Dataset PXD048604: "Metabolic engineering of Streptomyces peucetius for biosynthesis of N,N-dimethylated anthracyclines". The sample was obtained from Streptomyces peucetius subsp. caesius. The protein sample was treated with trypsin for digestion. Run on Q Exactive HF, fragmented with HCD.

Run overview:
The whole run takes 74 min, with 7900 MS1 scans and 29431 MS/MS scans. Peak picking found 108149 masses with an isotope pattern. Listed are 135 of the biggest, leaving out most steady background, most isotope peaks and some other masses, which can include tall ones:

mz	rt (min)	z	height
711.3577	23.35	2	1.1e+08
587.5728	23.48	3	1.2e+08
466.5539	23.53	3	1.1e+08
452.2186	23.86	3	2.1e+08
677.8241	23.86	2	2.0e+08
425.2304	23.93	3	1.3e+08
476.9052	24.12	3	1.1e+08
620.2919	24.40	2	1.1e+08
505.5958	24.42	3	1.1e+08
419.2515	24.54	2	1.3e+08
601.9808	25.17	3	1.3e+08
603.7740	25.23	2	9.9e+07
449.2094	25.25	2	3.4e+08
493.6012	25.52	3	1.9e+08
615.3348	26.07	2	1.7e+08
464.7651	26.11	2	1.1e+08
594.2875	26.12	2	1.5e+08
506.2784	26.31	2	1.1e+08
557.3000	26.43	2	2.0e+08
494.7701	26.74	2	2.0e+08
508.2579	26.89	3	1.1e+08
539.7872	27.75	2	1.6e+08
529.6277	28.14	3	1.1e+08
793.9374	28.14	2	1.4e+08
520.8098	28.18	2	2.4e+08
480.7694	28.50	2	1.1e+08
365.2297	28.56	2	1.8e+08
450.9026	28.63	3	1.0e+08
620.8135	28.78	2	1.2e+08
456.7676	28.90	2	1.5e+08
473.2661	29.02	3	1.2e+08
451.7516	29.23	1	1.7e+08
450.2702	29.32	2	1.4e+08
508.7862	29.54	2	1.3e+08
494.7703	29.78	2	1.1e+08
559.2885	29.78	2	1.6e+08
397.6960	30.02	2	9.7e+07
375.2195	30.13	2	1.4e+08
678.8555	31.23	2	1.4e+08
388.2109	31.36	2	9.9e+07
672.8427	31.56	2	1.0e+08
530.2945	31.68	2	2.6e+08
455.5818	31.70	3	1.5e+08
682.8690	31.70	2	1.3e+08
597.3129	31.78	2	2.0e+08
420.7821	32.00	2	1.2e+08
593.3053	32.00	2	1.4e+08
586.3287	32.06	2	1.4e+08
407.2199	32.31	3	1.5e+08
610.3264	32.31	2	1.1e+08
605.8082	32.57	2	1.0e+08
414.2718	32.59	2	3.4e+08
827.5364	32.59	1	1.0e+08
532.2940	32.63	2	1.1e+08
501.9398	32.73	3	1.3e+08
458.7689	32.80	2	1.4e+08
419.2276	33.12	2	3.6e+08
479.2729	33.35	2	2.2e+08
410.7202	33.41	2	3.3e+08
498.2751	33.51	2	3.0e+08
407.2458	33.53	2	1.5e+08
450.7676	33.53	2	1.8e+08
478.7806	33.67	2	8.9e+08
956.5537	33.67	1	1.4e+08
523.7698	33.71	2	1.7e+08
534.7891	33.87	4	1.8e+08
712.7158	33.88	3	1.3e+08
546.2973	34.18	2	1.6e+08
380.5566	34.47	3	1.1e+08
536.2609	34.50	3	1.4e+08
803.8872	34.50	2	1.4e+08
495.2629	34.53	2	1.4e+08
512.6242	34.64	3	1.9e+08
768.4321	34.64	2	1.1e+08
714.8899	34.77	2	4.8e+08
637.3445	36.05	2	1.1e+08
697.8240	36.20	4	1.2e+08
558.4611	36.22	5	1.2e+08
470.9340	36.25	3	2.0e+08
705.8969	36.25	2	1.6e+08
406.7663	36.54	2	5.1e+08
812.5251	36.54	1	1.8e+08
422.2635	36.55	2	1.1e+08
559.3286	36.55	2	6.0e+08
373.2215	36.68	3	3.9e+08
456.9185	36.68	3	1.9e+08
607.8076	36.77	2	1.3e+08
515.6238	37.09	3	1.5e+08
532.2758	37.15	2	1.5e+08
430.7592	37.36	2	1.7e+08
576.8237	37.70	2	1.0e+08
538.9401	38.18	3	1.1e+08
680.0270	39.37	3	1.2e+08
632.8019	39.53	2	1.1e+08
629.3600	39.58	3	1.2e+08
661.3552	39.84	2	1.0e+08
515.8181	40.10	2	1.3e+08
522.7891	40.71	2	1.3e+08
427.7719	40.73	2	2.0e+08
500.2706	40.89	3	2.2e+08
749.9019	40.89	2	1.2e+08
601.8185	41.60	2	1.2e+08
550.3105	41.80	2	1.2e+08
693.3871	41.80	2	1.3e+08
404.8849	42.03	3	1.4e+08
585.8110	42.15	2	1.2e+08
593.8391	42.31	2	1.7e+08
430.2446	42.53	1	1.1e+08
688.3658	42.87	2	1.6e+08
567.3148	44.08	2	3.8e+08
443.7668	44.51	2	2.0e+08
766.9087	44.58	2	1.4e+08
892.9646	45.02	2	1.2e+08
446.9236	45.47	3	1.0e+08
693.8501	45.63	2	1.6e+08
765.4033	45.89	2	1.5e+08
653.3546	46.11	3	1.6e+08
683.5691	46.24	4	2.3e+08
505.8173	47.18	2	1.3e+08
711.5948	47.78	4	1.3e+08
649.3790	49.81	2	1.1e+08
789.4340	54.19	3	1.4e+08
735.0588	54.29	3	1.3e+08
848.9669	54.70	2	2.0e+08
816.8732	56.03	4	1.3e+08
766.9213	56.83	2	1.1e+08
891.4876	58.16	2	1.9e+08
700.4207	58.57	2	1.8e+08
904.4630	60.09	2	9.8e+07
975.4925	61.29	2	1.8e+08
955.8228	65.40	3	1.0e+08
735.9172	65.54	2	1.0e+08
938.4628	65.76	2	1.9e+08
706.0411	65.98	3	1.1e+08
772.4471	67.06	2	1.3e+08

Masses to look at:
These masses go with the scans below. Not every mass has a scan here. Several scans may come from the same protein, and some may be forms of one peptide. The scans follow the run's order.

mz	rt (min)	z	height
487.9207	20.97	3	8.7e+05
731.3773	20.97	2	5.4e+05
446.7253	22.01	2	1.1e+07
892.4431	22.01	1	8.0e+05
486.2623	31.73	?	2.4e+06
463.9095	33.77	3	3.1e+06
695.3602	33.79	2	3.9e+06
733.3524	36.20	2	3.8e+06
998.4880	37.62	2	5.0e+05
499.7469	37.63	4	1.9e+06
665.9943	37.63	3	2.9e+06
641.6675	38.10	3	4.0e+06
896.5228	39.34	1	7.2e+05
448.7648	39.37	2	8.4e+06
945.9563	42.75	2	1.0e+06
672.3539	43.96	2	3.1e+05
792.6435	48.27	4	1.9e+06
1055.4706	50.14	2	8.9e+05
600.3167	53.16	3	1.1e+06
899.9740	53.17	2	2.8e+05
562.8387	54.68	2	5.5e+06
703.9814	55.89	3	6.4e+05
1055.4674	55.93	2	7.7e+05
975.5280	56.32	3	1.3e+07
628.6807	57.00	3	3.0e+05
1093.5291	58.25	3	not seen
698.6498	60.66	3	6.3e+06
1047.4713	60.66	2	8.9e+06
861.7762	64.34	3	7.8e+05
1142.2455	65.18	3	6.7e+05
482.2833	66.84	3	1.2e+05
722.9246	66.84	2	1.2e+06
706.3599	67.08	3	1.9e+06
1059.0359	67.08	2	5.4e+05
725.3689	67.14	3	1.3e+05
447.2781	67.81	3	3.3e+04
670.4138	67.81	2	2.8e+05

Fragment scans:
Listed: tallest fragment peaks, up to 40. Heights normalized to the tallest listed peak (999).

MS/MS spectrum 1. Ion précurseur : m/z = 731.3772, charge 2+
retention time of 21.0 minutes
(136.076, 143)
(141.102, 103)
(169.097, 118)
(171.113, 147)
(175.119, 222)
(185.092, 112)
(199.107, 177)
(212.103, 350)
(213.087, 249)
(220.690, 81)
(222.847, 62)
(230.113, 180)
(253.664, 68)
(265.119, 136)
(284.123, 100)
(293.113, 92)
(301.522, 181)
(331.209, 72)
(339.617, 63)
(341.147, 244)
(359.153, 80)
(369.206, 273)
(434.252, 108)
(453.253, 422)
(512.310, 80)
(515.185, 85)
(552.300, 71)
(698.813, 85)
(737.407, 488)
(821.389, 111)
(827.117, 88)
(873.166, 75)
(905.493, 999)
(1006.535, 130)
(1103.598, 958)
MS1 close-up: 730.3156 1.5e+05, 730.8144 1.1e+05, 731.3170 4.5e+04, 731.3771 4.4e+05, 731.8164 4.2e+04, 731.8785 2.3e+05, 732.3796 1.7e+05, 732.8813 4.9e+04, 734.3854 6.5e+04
Top hit: GATEPTPAPATHGVR [0.99]
Interpreted peaks:
  175.119 y1 +R
  331.209 y3 +GV
  737.407 y7
  369.206 y7++
  905.493 y9 +PA
  453.253 y9++
  1006.535 y10 +T
  1103.598 y11 +P
  552.300 y11++
  230.113 b3 +GAT
  359.153 b4 +E
  212.103 b3-H2O
  341.147 b4-H2O
  141.102 PA-CO internal
  169.097 PA internal
  171.113 PT-CO internal
  199.107 PT internal

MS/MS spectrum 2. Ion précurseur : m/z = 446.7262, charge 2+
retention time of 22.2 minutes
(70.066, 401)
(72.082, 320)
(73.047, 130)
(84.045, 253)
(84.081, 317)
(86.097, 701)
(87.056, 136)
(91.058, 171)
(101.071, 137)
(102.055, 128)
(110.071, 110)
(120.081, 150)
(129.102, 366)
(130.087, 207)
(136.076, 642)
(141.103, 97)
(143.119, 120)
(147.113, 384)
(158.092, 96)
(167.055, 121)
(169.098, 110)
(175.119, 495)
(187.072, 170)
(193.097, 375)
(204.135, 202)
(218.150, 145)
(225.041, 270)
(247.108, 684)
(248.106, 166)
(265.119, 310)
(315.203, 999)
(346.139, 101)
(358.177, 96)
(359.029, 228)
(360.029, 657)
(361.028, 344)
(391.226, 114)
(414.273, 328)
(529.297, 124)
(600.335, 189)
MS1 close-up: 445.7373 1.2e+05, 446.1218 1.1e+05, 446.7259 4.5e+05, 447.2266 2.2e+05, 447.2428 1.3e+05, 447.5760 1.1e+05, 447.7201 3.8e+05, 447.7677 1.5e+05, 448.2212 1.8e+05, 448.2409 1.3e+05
Top hit: EYADVPAK [0.99]
Interpreted peaks:
  147.113 y1 +K
  218.150 y2 +A
  315.203 y3 +P
  414.273 y4 +V
  529.297 y5 +D
  600.335 y6 +A
  129.102 y1-H2O
  130.087 y1-NH3
  346.139 b3-H2O
  102.055 a1
  265.119 a2
  70.066 imm(P)
  72.082 imm(V)
  84.045 imm(E-H2O)
  84.081 imm(K-NH3)
  136.076 imm(Y)

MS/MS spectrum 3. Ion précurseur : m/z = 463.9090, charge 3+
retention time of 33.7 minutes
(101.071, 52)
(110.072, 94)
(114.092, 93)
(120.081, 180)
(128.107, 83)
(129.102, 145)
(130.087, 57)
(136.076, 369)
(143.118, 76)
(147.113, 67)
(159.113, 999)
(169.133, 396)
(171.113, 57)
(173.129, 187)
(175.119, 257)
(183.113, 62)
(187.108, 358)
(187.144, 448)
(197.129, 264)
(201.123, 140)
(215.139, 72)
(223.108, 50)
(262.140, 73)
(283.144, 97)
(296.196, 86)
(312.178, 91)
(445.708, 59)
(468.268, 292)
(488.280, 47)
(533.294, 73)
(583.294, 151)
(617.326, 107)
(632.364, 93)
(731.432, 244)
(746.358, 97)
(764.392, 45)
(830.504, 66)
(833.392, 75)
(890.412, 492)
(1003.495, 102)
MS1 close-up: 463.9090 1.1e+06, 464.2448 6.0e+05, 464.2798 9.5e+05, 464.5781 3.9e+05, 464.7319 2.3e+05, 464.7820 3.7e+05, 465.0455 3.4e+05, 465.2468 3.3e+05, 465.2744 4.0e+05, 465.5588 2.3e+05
Top hit: SVVTIGSYDGVHR [0.99]
Source protein: Riboflavin biosynthesis protein (OGH68_26995, A0ABY6ICL0)
Interpreted peaks:
  175.119 y1 +R
  312.178 y2 +H
  468.268 y4 +GV
  583.294 y5 +D
  746.358 y6 +Y
  833.392 y7 +S
  890.412 y8 +G
  445.708 y8++
  1003.495 y9 +I
  187.108 b2 +SV
  283.144 y5-H2O++
  159.113 a2
  143.118 IG-CO internal
  171.113 IG internal
  173.129 VT-CO internal
  183.113 VT-H2O internal
  187.144 TI-CO internal
  197.129 TI-H2O internal
  201.123 VT internal
  215.139 TI internal
  110.072 imm(H)
  136.076 imm(Y)

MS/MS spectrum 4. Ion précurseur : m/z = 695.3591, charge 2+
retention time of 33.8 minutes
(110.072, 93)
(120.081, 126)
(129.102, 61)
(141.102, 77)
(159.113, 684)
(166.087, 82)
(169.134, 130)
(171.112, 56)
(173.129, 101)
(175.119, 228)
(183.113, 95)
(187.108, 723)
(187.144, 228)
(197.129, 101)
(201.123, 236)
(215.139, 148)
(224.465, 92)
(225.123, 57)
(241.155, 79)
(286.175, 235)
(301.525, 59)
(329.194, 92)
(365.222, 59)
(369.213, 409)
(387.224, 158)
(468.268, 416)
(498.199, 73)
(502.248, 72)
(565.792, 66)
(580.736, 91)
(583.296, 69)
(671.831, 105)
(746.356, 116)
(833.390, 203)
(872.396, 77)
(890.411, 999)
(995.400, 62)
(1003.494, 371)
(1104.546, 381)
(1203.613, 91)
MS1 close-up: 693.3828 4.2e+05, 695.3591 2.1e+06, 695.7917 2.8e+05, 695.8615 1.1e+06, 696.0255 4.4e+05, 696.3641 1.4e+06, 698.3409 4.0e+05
Same neutral mass as scan 3, at another charge and at about the same time. Shared peaks include that scan's b2, y1, y4, y5, y6, y7, y8 and y9.
Top hit: SVVTIGSYDGVHR [0.99]
Source protein: Riboflavin biosynthesis protein (OGH68_26995, A0ABY6ICL0)
Interpreted peaks:
  175.119 y1 +R
  468.268 y4 +GVH
  583.296 y5 +D
  746.356 y6 +Y
  833.390 y7 +S
  890.411 y8 +G
  1003.494 y9 +I
  502.248 y9++
  1104.546 y10 +T
  1203.613 y11 +V
  187.108 b2 +SV
  286.175 b3 +V
  387.224 b4 +T
  872.396 y8-H2O
  369.213 b4-H2O
  159.113 a2
  171.112 IG internal
  173.129 VT-CO internal
  183.113 VT-H2O internal
  187.144 TI-CO internal
  197.129 TI-H2O internal
  201.123 VT internal
  215.139 TI internal
  110.072 imm(H)

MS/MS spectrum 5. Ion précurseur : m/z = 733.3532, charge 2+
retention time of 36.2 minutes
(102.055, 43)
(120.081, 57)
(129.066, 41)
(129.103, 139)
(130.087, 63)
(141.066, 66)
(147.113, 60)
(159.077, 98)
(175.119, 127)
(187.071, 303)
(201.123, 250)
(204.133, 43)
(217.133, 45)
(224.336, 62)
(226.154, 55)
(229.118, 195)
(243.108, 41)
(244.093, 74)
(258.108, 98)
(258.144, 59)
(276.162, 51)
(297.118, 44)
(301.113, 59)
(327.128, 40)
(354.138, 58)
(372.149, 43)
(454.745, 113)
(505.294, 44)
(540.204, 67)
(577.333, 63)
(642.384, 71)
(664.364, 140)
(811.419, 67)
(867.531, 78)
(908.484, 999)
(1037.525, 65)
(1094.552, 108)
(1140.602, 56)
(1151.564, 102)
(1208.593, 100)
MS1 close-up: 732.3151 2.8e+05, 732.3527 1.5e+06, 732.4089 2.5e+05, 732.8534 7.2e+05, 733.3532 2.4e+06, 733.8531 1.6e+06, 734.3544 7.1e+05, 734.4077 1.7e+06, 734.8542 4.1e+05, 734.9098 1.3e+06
Top hit: GEAGGGEPFSSTLTR [0.99]
Source protein: Riboflavin biosynthesis protein (OGH68_26995, A0ABY6ICL0)
Interpreted peaks:
  175.119 y1 +R
  276.162 y2 +T
  577.333 y5 +STL
  664.364 y6 +S
  811.419 y7 +F
  908.484 y8 +P
  454.745 y8++
  1037.525 y9 +E
  1094.552 y10 +G
  1151.564 y11 +G
  1208.593 y12 +G
  187.071 b2 +GE
  258.108 b3 +A
  372.149 b5 +GG
  297.118 b4-H2O
  354.138 b5-H2O
  540.204 b7-H2O
  159.077 a2
  129.066 AG internal
  243.108 AGGG internal
  244.093 GGE internal
  301.113 GGGE internal
  102.055 imm(E)
  120.081 imm(F)

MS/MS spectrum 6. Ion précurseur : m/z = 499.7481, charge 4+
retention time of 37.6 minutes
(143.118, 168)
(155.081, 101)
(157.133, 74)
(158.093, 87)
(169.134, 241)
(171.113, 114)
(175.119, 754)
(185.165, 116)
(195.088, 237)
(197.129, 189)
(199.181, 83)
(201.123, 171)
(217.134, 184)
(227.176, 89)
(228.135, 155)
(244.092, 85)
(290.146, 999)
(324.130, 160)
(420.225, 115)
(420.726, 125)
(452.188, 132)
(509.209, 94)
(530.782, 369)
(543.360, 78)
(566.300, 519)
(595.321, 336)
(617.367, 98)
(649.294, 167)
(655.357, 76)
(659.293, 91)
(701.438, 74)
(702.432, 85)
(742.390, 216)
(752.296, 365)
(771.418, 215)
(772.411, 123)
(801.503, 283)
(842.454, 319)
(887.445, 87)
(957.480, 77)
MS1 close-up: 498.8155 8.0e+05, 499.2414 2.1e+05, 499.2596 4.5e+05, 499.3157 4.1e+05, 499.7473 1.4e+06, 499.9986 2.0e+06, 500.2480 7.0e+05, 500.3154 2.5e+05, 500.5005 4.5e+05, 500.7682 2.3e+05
Top hit: GHEQGQDIAGVVRPFDDR [0.99]
Interpreted peaks:
  175.119 y1 +R
  290.146 y2 +D
  649.294 y5 +PFD
  530.782 y9++
  566.300 y10++ +A
  195.088 b2 +GH
  324.130 b3 +E
  452.188 b4 +Q
  509.209 b5 +G
  752.296 b7 +QD
  158.093 y1-NH3
  887.445 y7-NH3
  228.135 AGV internal
  244.092 QD internal

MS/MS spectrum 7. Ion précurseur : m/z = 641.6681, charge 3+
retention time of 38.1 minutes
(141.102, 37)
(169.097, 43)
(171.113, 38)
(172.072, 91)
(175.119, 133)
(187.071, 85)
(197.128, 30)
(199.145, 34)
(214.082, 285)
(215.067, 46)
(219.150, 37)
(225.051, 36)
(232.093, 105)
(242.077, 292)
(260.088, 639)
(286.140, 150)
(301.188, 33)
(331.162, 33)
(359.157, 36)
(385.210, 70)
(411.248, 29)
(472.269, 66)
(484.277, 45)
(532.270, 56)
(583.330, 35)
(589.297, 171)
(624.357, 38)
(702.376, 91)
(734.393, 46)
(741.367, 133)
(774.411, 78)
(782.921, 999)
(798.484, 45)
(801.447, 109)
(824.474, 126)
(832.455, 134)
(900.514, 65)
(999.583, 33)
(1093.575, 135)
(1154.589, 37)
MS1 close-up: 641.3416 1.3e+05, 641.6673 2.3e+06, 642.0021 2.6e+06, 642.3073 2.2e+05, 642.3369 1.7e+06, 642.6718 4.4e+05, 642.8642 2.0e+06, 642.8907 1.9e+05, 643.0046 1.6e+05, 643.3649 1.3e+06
Top hit: no reliable match

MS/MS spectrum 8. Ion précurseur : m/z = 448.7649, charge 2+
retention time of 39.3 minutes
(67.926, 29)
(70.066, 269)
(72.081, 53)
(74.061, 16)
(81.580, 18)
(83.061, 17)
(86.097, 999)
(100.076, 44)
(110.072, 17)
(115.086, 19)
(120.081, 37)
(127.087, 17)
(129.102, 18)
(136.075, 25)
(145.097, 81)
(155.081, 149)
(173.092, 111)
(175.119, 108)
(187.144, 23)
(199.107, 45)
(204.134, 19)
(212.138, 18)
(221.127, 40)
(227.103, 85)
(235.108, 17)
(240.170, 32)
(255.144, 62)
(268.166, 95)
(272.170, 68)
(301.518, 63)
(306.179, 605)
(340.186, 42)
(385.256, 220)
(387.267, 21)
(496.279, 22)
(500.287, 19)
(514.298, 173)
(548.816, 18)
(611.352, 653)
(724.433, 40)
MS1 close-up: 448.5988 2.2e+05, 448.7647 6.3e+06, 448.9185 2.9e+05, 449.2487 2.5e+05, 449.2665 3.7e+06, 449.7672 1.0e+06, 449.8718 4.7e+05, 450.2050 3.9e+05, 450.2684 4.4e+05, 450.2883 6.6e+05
Top hit: ATLPELPR [0.99]
Interpreted peaks:
  175.119 y1 +R
  272.170 y2 +P
  385.256 y3 +L
  514.298 y4 +E
  611.352 y5 +P
  306.179 y5++
  724.433 y6 +L
  173.092 b2 +AT
  255.144 y2-NH3
  155.081 b2-H2O
  268.166 b3-H2O
  145.097 a2
  199.107 PE-CO internal
  227.103 PE internal
  340.186 LPE internal
  70.066 imm(P)
  74.061 imm(T)
  86.097 imm(L/I)

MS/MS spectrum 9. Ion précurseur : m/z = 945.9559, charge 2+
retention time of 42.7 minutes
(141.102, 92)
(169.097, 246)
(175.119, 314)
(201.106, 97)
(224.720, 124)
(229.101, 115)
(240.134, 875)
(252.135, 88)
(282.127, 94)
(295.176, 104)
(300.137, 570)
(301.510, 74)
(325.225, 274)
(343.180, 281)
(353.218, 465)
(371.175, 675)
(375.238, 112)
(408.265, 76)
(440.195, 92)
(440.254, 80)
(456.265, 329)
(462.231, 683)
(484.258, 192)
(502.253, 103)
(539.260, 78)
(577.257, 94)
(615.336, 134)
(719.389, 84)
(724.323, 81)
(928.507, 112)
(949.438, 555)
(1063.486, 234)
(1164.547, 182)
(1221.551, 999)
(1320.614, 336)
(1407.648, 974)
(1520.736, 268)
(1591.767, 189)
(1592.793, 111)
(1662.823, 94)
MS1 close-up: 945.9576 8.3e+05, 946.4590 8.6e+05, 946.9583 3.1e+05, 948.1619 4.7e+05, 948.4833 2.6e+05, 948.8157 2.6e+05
Top hit: MPAAISVGTNPQFDGTER [0.99]
Source protein: Riboflavin biosynthesis protein (OGH68_26995, A0ABY6ICL0)
Interpreted peaks:
  175.119 y1 +R
  462.231 y4 +GTE
  577.257 y5 +D
  724.323 y6 +F
  949.438 y8 +PQ
  1063.486 y9 +N
  1221.551 y11 +GT
  1320.614 y12 +V
  1407.648 y13 +S
  1520.736 y14 +I
  1591.767 y15 +A
  1662.823 y16 +A
  229.101 b2 +MP
  300.137 b3 +A
  371.175 b4 +A
  484.258 b5 +I
  282.127 b3-H2O
  201.106 a2
  343.180 a4
  456.265 a5
  141.102 PA-CO internal
  169.097 PA internal
  240.134 PAA internal
  353.218 PAAI internal

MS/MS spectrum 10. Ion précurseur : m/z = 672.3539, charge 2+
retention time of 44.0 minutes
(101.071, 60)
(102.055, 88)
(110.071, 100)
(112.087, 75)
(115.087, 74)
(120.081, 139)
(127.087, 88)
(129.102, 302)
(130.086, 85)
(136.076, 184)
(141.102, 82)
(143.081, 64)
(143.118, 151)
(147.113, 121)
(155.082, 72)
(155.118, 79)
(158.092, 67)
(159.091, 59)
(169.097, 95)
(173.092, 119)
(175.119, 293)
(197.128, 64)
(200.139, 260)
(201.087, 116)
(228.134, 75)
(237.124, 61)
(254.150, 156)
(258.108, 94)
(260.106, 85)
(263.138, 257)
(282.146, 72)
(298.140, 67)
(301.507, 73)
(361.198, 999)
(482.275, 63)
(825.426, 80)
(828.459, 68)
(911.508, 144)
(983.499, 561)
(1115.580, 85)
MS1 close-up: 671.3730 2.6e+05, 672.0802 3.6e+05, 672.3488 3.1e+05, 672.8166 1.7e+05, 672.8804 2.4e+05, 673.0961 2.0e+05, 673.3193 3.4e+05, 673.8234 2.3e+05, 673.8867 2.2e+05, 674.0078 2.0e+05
Top hit: unidentified

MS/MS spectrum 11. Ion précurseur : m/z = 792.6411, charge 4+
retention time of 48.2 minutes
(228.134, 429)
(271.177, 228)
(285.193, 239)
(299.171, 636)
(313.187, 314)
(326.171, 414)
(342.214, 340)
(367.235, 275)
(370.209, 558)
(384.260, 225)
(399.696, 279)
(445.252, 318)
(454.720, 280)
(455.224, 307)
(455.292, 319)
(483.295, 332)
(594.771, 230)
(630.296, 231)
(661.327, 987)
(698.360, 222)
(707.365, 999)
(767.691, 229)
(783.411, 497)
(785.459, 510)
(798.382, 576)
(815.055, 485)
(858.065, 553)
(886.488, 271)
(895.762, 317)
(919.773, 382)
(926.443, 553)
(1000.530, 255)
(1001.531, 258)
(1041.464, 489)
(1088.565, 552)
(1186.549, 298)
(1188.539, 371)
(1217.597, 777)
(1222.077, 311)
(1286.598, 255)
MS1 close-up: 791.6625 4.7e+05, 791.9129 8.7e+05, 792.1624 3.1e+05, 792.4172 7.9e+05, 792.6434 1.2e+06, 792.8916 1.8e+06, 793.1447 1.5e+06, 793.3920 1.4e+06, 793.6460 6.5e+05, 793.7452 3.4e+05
Top hit: IGLGAALEAATTGREPNSAGAAFDQHSEAQAR [0.90]
Interpreted peaks:
  445.252 y4
  661.327 y6 +SE
  798.382 y7 +H
  399.696 y7++
  926.443 y8 +Q
  1041.464 y9 +D
  1188.539 y10 +F
  594.771 y10++
  630.296 y11++ +A
  767.691 y22+++
  1186.549 y23++ +A
  1222.077 y24++ +A
  815.055 y24+++
  1286.598 y25++ +E
  858.065 y25+++
  895.762 y26+++ +L
  483.295 b6
  454.720 y8-H2O++
  228.134 GLG internal
  299.171 GLGA internal
  313.187 LGAA internal
  455.224 y8-H2O++ isotope

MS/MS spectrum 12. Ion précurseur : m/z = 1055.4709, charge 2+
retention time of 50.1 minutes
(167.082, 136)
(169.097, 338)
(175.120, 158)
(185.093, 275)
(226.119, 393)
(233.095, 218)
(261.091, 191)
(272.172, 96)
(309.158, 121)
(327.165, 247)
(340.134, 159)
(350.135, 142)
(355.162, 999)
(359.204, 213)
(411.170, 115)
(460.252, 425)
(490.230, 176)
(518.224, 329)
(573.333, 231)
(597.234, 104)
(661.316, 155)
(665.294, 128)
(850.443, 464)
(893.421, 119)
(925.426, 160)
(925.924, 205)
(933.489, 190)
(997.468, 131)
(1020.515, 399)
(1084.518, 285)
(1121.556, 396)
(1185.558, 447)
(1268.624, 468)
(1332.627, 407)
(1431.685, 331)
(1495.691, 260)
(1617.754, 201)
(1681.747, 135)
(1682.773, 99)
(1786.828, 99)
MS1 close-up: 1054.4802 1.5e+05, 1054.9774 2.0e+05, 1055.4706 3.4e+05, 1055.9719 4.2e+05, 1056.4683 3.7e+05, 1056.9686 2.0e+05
Top hit: EMPAGEYFTSM[Oxidation]GGYLTSRP [0.99]
Interpreted peaks:
  272.172 y2 +RP
  359.204 y3 +S
  460.252 y4 +T
  573.333 y5 +L
  850.443 y8 +GGY
  1084.518 y10 +SM[Oxidation]
  1185.558 y11 +T
  1332.627 y12 +F
  1495.691 y13 +Y
  1681.747 y15 +GE
  925.426 y17++ +PA
  261.091 b2 +EM
  1020.515 y10-CH4SO
  1121.556 y11-CH4SO
  1268.624 y12-CH4SO
  1431.685 y13-CH4SO
  1617.754 y15-CH4SO
  893.421 y17-CH4SO++
  340.134 b3-H2O
  411.170 b4-H2O
  597.234 b6-H2O
  233.095 a2
  169.097 PA internal
  226.119 PAG internal
  350.135 GEY internal
  355.162 PAGE internal
  518.224 PAGEY internal
  665.294 PAGEYF internal
  925.924 y17++ isotope

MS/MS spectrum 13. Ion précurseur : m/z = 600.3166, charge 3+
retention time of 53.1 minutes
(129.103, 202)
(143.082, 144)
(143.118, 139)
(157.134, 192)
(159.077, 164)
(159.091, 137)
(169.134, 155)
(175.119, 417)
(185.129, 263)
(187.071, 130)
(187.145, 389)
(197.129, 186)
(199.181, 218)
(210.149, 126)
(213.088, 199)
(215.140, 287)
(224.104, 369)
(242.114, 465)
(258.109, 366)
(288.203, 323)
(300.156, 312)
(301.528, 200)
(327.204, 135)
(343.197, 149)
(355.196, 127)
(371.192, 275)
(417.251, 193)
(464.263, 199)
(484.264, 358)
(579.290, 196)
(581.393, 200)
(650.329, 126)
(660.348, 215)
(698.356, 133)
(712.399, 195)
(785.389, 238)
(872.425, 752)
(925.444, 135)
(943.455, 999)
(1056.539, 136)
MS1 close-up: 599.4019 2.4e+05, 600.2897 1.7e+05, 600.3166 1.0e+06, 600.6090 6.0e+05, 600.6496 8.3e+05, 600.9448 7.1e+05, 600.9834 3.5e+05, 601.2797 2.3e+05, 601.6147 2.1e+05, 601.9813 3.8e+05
Top hit: GTTLLADAIASSVDTHAR [0.90]
Interpreted peaks:
  175.119 y1 +R
  484.264 y4 +THA
  698.356 y6 +VD
  785.389 y7 +S
  872.425 y8 +S
  943.455 y9 +A
  1056.539 y10 +I
  159.077 b2 +GT
  925.444 y9-H2O
  242.114 b3-H2O
  355.196 b4-H2O
  258.109 ADA internal
  300.156 LAD internal
  343.197 AIAS internal
  371.192 LADA internal

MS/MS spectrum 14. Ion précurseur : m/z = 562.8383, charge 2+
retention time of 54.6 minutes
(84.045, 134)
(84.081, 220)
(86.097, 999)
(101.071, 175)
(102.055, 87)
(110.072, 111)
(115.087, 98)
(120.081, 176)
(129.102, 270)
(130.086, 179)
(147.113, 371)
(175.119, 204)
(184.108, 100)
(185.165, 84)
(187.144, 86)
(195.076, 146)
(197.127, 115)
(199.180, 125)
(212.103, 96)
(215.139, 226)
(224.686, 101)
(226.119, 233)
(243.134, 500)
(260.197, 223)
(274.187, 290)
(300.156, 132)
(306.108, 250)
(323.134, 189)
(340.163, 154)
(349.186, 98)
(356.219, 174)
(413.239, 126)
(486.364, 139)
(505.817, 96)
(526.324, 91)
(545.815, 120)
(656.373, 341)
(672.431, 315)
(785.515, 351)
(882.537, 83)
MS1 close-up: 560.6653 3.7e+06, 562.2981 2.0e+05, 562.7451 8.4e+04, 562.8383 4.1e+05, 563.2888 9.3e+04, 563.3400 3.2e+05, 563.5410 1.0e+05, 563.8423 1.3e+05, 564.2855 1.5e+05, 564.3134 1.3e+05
Top hit: NPQIADLLLK [0.99]
Source protein: Lipid II isoglutaminyl synthase (glutamine-hydrolyzing) subunit GatD (gatD, A0ABY6I1R1)
Interpreted peaks:
  147.113 y1 +K
  260.197 y2 +L
  486.364 y4 +LL
  672.431 y6 +AD
  785.515 y7 +I
  505.817 y9++ +PQ
  212.103 b2 +NP
  340.163 b3 +Q
  129.102 y1-H2O
  130.086 y1-NH3
  195.076 b2-NH3
  323.134 b3-NH3
  184.108 a2
  226.119 PQ internal
  300.156 IAD internal
  413.239 IADL internal
  84.045 imm(Q-NH3)
  84.081 imm(K-NH3)
  86.097 imm(L/I)
  101.071 imm(Q)

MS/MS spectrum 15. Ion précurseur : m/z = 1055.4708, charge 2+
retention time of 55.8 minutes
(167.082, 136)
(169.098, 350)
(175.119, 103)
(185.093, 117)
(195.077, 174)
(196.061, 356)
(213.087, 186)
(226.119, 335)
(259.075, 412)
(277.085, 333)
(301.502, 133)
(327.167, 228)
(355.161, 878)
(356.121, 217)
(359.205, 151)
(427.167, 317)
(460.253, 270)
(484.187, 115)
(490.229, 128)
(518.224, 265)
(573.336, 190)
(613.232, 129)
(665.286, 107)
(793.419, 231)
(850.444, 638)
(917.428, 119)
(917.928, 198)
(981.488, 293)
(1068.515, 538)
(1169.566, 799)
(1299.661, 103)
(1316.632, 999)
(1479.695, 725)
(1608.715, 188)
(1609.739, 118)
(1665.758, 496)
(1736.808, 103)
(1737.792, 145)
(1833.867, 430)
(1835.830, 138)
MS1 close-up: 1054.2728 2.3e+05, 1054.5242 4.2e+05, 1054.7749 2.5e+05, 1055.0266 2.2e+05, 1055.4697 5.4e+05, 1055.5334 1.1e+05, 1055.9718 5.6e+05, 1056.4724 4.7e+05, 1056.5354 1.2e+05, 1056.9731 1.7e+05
Same precursor as scan 12, but 6 min later. A modification may sit on another residue here, which would move the fragments between the two sites. Shared peaks include scan 12's y3, y4, y5 and y8.
Top hit: EM[Oxidation]PAGEYFTSMGGYLTSRP [0.99]
Interpreted peaks:
  359.205 y3 +SRP
  460.253 y4 +T
  573.336 y5 +L
  793.419 y7 +GY
  850.444 y8 +G
  981.488 y9 +M
  1068.515 y10 +S
  1169.566 y11 +T
  1316.632 y12 +F
  1479.695 y13 +Y
  1665.758 y15 +GE
  1736.808 y16 +A
  917.428 y17++ +P
  277.085 b2 +EM[Oxidation]
  213.087 b2-CH4SO
  259.075 b2-H2O
  427.167 b4-H2O
  484.187 b5-H2O
  613.232 b6-H2O
  169.098 PA internal
  226.119 PAG internal
  355.161 PAGE internal
  518.224 PAGEY internal
  917.928 y17++ isotope

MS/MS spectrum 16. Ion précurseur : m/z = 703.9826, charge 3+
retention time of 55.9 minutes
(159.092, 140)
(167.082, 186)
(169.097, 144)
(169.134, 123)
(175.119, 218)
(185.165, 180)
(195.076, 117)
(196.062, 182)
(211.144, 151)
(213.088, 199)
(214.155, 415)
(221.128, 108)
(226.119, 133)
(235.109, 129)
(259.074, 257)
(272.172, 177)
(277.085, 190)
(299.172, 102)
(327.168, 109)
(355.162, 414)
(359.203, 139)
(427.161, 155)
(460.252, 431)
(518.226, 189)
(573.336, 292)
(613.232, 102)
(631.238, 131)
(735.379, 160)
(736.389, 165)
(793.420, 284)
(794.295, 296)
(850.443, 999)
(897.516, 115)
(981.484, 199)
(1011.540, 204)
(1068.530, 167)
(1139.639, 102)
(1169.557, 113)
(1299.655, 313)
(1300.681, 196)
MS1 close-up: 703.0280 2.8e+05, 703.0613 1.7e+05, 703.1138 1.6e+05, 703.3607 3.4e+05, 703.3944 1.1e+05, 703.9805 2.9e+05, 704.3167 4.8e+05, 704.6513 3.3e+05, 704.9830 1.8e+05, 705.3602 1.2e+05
The same neutral mass as scan 15, in a different charge state and at about the same time. The peaks in common include that scan's b2, y3, y4, y5, y7, y8, y9 and y11.
Top hit: EM[Oxidation]PAGEYFTSMGGYLTSRP [0.99]
Interpreted peaks:
  272.172 y2 +RP
  359.203 y3 +S
  460.252 y4 +T
  573.336 y5 +L
  736.389 y6 +Y
  793.420 y7 +G
  850.443 y8 +G
  981.484 y9 +M
  1169.557 y11 +TS
  277.085 b2 +EM[Oxidation]
  631.238 b6
  794.295 b7 +Y
  213.088 b2-CH4SO
  259.074 b2-H2O
  427.161 b4-H2O
  613.232 b6-H2O
  169.097 PA internal
  226.119 PAG internal
  355.162 PAGE internal
  518.226 PAGEY internal

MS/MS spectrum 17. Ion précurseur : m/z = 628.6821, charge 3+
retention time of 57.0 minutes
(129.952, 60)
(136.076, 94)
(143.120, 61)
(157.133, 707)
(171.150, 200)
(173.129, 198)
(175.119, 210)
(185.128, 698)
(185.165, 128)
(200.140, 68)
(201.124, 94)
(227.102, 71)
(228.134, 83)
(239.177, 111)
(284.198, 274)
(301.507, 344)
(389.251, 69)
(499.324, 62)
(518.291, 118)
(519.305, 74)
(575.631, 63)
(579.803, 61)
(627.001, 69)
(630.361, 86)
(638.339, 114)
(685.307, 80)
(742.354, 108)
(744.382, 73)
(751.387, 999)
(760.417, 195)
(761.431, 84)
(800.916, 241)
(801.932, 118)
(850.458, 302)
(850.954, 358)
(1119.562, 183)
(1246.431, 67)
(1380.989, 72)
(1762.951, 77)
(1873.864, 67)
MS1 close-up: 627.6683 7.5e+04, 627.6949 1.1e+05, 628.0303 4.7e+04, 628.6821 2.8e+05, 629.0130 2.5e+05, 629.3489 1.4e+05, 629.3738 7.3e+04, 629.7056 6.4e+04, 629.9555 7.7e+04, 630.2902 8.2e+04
Top hit: AIVVPERPFDIEELTR [0.99]
Interpreted peaks:
  175.119 y1 +R
  389.251 y3 +LT
  518.291 y4 +E
  760.417 y6 +IE
  1119.562 y9 +PFD
  638.339 y10++ +R
  751.387 y12++ +PE
  800.916 y13++ +V
  850.458 y14++ +V
  185.128 b2 +AI
  284.198 b3 +V
  157.133 a2
  227.102 PE internal
  742.354 PERPFD internal
  850.954 y14++ isotope

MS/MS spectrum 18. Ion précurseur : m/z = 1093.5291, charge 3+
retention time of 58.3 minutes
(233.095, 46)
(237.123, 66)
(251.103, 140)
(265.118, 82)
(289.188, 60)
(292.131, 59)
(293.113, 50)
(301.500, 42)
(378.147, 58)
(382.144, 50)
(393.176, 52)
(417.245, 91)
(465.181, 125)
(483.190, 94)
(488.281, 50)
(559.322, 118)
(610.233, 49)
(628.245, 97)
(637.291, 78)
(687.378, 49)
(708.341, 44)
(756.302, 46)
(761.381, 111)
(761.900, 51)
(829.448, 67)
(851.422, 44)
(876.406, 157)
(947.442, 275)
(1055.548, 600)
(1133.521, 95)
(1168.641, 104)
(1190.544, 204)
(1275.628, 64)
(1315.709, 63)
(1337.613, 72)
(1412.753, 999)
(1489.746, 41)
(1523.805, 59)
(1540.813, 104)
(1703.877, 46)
Top hit: TLPTETAHPELEGLGTYEFGWADSDAAGAAAK via the M+2 peak [0.90]
Interpreted peaks:
  289.188 y3 +AAK
  417.245 y5 +GA
  488.281 y6 +A
  559.322 y7 +A
  761.381 y9 +SD
  876.406 y10 +D
  947.442 y11 +A
  1133.521 y12 +W
  1190.544 y13 +G
  1337.613 y14 +F
  851.422 b8
  1489.746 b14
  637.291 PTETAH internal

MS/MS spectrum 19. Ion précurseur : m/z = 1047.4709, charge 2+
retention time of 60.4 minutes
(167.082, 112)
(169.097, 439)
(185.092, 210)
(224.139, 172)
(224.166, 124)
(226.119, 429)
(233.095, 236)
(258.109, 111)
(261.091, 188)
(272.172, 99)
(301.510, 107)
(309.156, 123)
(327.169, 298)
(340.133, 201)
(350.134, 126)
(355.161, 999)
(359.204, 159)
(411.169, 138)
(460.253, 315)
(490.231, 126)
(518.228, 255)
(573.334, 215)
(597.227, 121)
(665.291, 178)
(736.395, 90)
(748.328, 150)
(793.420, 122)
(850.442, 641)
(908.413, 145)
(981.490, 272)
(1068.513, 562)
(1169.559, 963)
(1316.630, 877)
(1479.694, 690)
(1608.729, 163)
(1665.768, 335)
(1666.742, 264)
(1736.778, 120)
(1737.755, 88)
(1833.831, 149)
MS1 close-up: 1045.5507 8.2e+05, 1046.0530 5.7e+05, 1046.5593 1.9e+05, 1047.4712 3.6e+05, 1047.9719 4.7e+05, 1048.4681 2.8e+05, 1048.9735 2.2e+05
Relative to scan 16, the neutral mass is about 16.00 Da lighter. Recurring here: scan 16's y3, y4, y5, y6, y7, y8, y9 and y11. Moved by the same mass: that scan's b2 to 261.091.
Top hit: EMPAGEYFTSMGGYLTSRP [0.99]
Interpreted peaks:
  272.172 y2 +RP
  359.204 y3 +S
  460.253 y4 +T
  573.334 y5 +L
  736.395 y6 +Y
  793.420 y7 +G
  850.442 y8 +G
  981.490 y9 +M
  1068.513 y10 +S
  1169.559 y11 +T
  1316.630 y12 +F
  1479.694 y13 +Y
  1608.729 y14 +E
  1665.768 y15 +G
  1736.778 y16 +A
  1833.831 y17 +P
  261.091 b2 +EM
  908.413 y17-H2O++
  340.133 b3-H2O
  411.169 b4-H2O
  597.227 b6-H2O
  233.095 a2
  169.097 PA internal
  226.119 PAG internal
  258.109 AGE internal
  350.134 GEY internal
  355.161 PAGE internal
  518.228 PAGEY internal
  665.291 PAGEYF internal

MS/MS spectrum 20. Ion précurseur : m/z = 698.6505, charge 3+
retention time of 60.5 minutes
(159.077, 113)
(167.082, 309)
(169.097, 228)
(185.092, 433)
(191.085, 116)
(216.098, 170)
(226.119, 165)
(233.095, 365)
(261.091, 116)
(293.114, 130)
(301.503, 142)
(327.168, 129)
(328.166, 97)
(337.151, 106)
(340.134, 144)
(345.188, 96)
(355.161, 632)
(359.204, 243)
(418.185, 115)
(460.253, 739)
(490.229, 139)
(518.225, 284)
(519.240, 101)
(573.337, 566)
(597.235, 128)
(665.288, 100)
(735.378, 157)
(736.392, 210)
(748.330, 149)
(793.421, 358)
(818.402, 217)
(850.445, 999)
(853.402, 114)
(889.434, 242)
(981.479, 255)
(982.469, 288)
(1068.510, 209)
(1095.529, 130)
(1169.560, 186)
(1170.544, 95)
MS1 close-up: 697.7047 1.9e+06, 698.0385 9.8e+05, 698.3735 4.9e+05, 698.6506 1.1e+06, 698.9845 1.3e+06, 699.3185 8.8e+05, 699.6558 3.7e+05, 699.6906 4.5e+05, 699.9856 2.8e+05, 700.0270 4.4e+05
Same neutral mass as scan 19, at another charge and at about the same time. Shared peaks include that scan's y4, y5, y6, y7, y8, y9, y10 and y11.
Top hit: EMPAGEYFTSMGGYLTSRP [0.99]
Interpreted peaks:
  359.204 y3 +SRP
  460.253 y4 +T
  573.337 y5 +L
  736.392 y6 +Y
  793.421 y7 +G
  850.445 y8 +G
  981.479 y9 +M
  1068.510 y10 +S
  1169.560 y11 +T
  261.091 b2 +EM
  340.134 b3-H2O
  597.235 b6-H2O
  233.095 a2
  169.097 PA internal
  226.119 PAG internal
  293.114 EY internal
  345.188 TSR internal
  355.161 PAGE internal
  518.225 PAGEY internal

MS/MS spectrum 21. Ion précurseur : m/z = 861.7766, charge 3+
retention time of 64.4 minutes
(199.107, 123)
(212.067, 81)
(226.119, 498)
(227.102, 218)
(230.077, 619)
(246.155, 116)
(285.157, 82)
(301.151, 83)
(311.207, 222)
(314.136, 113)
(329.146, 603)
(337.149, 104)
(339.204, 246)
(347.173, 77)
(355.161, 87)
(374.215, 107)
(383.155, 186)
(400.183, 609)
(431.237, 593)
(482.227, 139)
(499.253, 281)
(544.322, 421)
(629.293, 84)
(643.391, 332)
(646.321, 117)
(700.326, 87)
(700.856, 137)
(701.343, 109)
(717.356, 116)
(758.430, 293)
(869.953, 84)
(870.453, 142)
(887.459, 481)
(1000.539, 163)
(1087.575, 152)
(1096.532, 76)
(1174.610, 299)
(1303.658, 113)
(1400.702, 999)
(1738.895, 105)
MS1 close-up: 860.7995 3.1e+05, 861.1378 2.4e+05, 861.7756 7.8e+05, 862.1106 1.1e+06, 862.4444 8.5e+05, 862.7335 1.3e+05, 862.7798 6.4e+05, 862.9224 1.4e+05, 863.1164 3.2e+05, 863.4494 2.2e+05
Top hit: DNVAVFAQPGALPESSLEDVIGQAR [0.98]
Source protein: Thioredoxin (trxA, A0ABY6IG24)
Interpreted peaks:
  246.155 y2 +AR
  374.215 y3 +Q
  431.237 y4 +G
  544.322 y5 +I
  643.391 y6 +V
  887.459 y8 +ED
  1000.539 y9 +L
  1087.575 y10 +S
  1174.610 y11 +S
  1303.658 y12 +E
  1400.702 y13 +P
  700.856 y13++
  1738.895 y17
  869.953 y17++
  230.077 b2 +DN
  329.146 b3 +V
  400.183 b4 +A
  499.253 b5 +V
  646.321 b6 +F
  717.356 b7 +A
  212.067 b2-H2O
  383.155 b4-NH3
  482.227 b5-NH3
  629.293 b6-NH3
  700.326 b7-NH3
  301.151 a3
  199.107 PE-CO internal
  226.119 QP internal
  227.102 PE internal
  285.157 NVA internal
  314.136 PES internal
  339.204 PGAL internal
  347.173 FAQ internal
  870.453 y17++ isotope

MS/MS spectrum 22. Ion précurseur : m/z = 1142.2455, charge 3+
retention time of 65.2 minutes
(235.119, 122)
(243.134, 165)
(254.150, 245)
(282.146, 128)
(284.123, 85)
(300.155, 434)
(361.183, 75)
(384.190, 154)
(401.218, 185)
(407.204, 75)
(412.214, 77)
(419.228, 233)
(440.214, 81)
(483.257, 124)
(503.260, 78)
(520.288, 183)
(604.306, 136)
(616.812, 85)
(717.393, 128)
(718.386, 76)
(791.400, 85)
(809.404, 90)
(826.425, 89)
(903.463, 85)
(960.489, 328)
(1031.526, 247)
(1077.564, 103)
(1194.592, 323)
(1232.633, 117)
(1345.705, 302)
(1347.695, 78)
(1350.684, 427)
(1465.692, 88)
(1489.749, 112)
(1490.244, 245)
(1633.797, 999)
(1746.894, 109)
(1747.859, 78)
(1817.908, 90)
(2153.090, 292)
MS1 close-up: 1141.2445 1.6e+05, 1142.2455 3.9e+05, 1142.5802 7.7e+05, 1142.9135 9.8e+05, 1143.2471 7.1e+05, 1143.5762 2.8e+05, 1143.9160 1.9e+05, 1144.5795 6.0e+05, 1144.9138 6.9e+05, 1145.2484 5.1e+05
Top hit: ELGFPTANVETLPHTAIPADGVYAGWLTAAGER [0.99]
Source protein: Riboflavin biosynthesis protein (OGH68_26995, A0ABY6ICL0)
Interpreted peaks:
  361.183 y3 +GER
  503.260 y5 +AA
  604.306 y6 +T
  717.393 y7 +L
  903.463 y8 +W
  960.489 y9 +G
  1031.526 y10 +A
  1194.592 y11 +Y
  1350.684 y13 +GV
  1465.692 y14 +D
  1633.797 y16 +PA
  1746.894 y17 +I
  1817.908 y18 +A
  2153.090 y21 +PHT
  1489.749 y29++
  243.134 b2 +EL
  300.155 b3 +G
  282.146 b3-H2O
  235.119 PH internal
  284.123 PAD internal
  384.190 PTAN internal
  401.218 WLT internal
  407.204 PHTA internal
  440.214 PADGV internal
  483.257 PTANV internal
  520.288 PHTAI internal
  1490.244 y29++ isotope

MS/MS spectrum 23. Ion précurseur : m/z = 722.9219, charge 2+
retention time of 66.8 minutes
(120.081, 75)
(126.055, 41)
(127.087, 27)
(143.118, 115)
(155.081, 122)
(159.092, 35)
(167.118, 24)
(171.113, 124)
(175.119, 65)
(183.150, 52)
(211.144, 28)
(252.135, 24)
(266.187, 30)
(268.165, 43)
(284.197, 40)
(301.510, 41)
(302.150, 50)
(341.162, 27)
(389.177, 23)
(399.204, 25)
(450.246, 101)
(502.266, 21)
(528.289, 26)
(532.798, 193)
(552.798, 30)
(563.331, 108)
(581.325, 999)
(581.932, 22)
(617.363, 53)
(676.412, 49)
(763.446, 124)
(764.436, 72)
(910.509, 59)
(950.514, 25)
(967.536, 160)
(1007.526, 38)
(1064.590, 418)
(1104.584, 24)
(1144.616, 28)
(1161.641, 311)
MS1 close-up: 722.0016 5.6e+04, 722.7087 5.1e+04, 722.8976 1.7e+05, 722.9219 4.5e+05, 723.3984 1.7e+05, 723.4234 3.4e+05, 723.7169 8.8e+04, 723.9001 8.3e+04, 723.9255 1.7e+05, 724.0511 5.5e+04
Top hit: GLLPPGFSLIGFAR [0.85]; or GLLPPGFSLLGFAR [0.15]
The I/L forms fit the peaks equally well.
Interpreted peaks (best match):
  175.119 y1 +R
  450.246 y4 +GFA
  563.331 y5 +I
  676.412 y6 +L
  763.446 y7 +S
  910.509 y8 +F
  967.536 y9 +G
  1064.590 y10 +P
  532.798 y10++
  1161.641 y11 +P
  581.325 y11++
  171.113 b2 +GL
  284.197 b3 +L
  950.514 y9-NH3
  1144.616 y11-NH3
  266.187 b3-H2O
  143.118 a2
  127.087 PG-CO internal
  155.081 PG internal
  183.150 LP-CO internal
  211.144 LP internal
  252.135 PPG internal
  302.150 PGF internal
  399.204 PPGF internal
  502.266 PGFSL internal
  120.081 imm(F)

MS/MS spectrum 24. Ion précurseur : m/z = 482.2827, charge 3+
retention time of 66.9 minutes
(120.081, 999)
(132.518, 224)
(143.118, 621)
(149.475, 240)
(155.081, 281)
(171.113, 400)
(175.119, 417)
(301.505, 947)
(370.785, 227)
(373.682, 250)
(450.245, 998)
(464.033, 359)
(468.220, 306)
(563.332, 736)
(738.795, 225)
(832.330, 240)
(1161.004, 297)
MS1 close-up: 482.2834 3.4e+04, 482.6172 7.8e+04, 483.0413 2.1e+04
Same neutral mass as scan 23, at another charge and at about the same time. Recurring here: that scan's b2, y1, y4 and y5.
Top hit: GLLPPGFSLIGFAR [0.75]; or GLLPPGFSLLGFAR [0.10]
The I/L forms fit the peaks equally well.
Interpreted peaks (best match):
  175.119 y1 +R
  450.245 y4 +GFA
  563.332 y5 +I
  171.113 b2 +GL
  143.118 a2
  155.081 PG internal
  120.081 imm(F)

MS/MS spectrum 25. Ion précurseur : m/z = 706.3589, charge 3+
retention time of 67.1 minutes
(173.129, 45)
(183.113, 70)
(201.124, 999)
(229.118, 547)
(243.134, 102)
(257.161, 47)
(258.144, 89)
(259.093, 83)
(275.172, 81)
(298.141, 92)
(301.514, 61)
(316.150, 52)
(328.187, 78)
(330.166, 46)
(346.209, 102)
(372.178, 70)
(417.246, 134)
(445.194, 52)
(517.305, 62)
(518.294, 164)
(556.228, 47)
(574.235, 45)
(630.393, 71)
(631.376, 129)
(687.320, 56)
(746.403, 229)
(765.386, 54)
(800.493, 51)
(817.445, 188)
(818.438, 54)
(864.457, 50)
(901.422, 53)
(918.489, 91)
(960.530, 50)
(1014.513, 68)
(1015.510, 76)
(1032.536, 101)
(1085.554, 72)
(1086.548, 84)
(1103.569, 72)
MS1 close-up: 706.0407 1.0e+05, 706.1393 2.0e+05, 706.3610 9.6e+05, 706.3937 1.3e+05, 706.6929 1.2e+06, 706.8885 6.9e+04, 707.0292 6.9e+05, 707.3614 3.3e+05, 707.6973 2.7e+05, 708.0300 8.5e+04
Top hit: DLVDSLEELANTADLTAAQK [0.99]
Interpreted peaks:
  275.172 y2 +QK
  346.209 y3 +A
  417.246 y4 +A
  518.294 y5 +T
  631.376 y6 +L
  746.403 y7 +D
  817.445 y8 +A
  918.489 y9 +T
  1032.536 y10 +N
  1103.569 y11 +A
  229.118 b2 +DL
  328.187 b3 +V
  901.422 b8
  1014.513 b9 +L
  257.161 y2-H2O
  258.144 y2-NH3
  1015.510 y10-NH3
  1086.548 y11-NH3
  201.124 a2
  243.134 LE internal
  259.093 EE internal
  298.141 DSL-H2O internal
  316.150 DSL internal
  330.166 SLE internal
  372.178 LEE internal
  445.194 DSLE internal

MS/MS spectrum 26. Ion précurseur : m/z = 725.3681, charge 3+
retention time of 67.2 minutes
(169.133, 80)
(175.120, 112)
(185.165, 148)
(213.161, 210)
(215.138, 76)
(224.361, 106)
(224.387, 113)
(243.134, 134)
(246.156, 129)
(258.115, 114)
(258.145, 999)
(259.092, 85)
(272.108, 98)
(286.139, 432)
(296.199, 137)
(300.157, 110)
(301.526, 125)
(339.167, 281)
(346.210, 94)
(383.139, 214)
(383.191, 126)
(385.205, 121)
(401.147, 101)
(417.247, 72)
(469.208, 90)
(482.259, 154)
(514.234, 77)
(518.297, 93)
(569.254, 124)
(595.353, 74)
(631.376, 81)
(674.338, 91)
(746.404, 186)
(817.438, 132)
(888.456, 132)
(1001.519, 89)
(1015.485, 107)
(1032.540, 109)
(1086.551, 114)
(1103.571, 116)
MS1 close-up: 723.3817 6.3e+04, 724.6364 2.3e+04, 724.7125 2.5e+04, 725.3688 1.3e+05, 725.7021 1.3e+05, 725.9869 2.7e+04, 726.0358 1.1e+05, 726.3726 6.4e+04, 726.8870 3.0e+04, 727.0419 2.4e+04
Against scan 25, the neutral mass is about 57.03 Da heavier. The peaks in common include that scan's y3, y4, y5, y6, y7, y8, y10 and y11. Moved by the same mass: that scan's b2 to 286.139, b3 to 385.205.
Top hit: [Carbamidomethyl]-DLVDSLEELANTADLTAAQK [0.85]
Interpreted peaks:
  346.210 y3 +AQK
  417.247 y4 +A
  518.297 y5 +T
  631.376 y6 +L
  746.404 y7 +D
  817.438 y8 +A
  1032.540 y10 +NT
  1103.571 y11 +A
  1001.519 y19++
  286.139 b2 +[Carbamidomethyl]-DL
  385.205 b3 +V
  1015.485 y10-NH3
  1086.551 y11-NH3
  569.254 b5-H2O
  258.145 a2
  185.165 LV-CO internal
  213.161 LV internal
  215.138 LT internal
  243.134 LE internal
  259.092 EE internal
  300.157 ADL internal

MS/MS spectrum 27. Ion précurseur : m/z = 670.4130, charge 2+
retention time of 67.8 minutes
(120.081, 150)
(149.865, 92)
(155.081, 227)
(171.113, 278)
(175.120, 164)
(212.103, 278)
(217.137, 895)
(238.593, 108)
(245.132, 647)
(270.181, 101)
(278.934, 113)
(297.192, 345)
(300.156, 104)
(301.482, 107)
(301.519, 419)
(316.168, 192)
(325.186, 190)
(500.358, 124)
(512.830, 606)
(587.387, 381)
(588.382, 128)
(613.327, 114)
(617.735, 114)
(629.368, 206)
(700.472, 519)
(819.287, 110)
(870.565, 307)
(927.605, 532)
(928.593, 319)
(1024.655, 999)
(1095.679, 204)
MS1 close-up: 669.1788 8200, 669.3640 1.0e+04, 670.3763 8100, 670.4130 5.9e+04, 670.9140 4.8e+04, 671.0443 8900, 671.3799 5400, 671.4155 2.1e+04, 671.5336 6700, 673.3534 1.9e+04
Top hit: MLAPGGLLSLLVR [0.99]
Source protein: Methyltransferase domain-containing protein (OGH68_09530, A0ABY6IHG2)
Interpreted peaks:
  175.120 y1 +R
  500.358 y4 +LLV
  587.387 y5 +S
  700.472 y6 +L
  870.565 y8 +GL
  927.605 y9 +G
  1024.655 y10 +P
  512.830 y10++
  1095.679 y11 +A
  245.132 b2 +ML
  316.168 b3 +A
  217.137 a2
  155.081 PG internal
  171.113 GL internal
  212.103 PGG internal
  325.186 PGGL internal

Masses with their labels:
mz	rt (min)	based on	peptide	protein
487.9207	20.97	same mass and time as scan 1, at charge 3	GATEPTPAPATHGVR	-
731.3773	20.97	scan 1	GATEPTPAPATHGVR	-
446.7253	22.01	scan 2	EYADVPAK	-
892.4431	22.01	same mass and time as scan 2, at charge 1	EYADVPAK	-
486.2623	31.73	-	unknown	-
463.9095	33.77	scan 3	SVVTIGSYDGVHR	Riboflavin biosynthesis protein (A0ABY6ICL0)
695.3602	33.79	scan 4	SVVTIGSYDGVHR	Riboflavin biosynthesis protein (A0ABY6ICL0)
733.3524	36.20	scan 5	GEAGGGEPFSSTLTR	Riboflavin biosynthesis protein (A0ABY6ICL0)
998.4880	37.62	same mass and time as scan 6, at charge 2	GHEQGQDIAGVVRPFDDR	-
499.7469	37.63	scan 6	GHEQGQDIAGVVRPFDDR	-
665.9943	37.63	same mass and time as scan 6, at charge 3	GHEQGQDIAGVVRPFDDR	-
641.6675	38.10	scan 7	unknown	-
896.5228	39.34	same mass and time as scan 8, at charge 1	ATLPELPR	-
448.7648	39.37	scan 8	ATLPELPR	-
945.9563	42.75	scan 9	MPAAISVGTNPQFDGTER	Riboflavin biosynthesis protein (A0ABY6ICL0)
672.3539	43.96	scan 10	unknown	-
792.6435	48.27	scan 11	IGLGAALEAATTGREPNSAGAAFDQHSEAQAR	-
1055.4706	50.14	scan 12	EMPAGEYFTSM[Oxidation]GGYLTSRP	-
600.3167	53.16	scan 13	GTTLLADAIASSVDTHAR	-
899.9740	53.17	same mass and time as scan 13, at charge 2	GTTLLADAIASSVDTHAR	-
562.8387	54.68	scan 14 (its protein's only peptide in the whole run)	NPQIADLLLK	gatD (rests on one peptide)
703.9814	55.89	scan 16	EM[Oxidation]PAGEYFTSMGGYLTSRP	-
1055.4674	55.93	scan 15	EM[Oxidation]PAGEYFTSMGGYLTSRP	-
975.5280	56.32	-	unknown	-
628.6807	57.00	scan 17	AIVVPERPFDIEELTR	-
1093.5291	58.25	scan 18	TLPTETAHPELEGLGTYEFGWADSDAAGAAAK via the M+2 peak	-
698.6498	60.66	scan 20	EMPAGEYFTSMGGYLTSRP	-
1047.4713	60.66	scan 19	EMPAGEYFTSMGGYLTSRP	-
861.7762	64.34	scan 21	DNVAVFAQPGALPESSLEDVIGQAR	trxA
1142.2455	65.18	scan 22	ELGFPTANVETLPHTAIPADGVYAGWLTAAGER	Riboflavin biosynthesis protein (A0ABY6ICL0)
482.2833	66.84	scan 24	GLLPPGFSLIGFAR (I or L uncertain)	-
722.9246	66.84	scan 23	GLLPPGFSLIGFAR	-
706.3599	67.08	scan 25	DLVDSLEELANTADLTAAQK	-
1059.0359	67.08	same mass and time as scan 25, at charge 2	DLVDSLEELANTADLTAAQK	-
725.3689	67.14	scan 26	[Carbamidomethyl]-DLVDSLEELANTADLTAAQK	-
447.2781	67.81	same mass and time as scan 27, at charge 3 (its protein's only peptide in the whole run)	MLAPGGLLSLLVR	Methyltransferase domain-containing protein (A0ABY6IHG2) (rests on one peptide)
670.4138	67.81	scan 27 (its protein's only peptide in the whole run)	MLAPGGLLSLLVR	Methyltransferase domain-containing protein (A0ABY6IHG2) (rests on one peptide)

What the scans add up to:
- Scans 3, 4, 5, 9 and 22: 4 peptides of Riboflavin biosynthesis protein (OGH68_26995, A0ABY6ICL0). These scans cover residues 17-29, 159-173 and 207-257 of its 318 residues.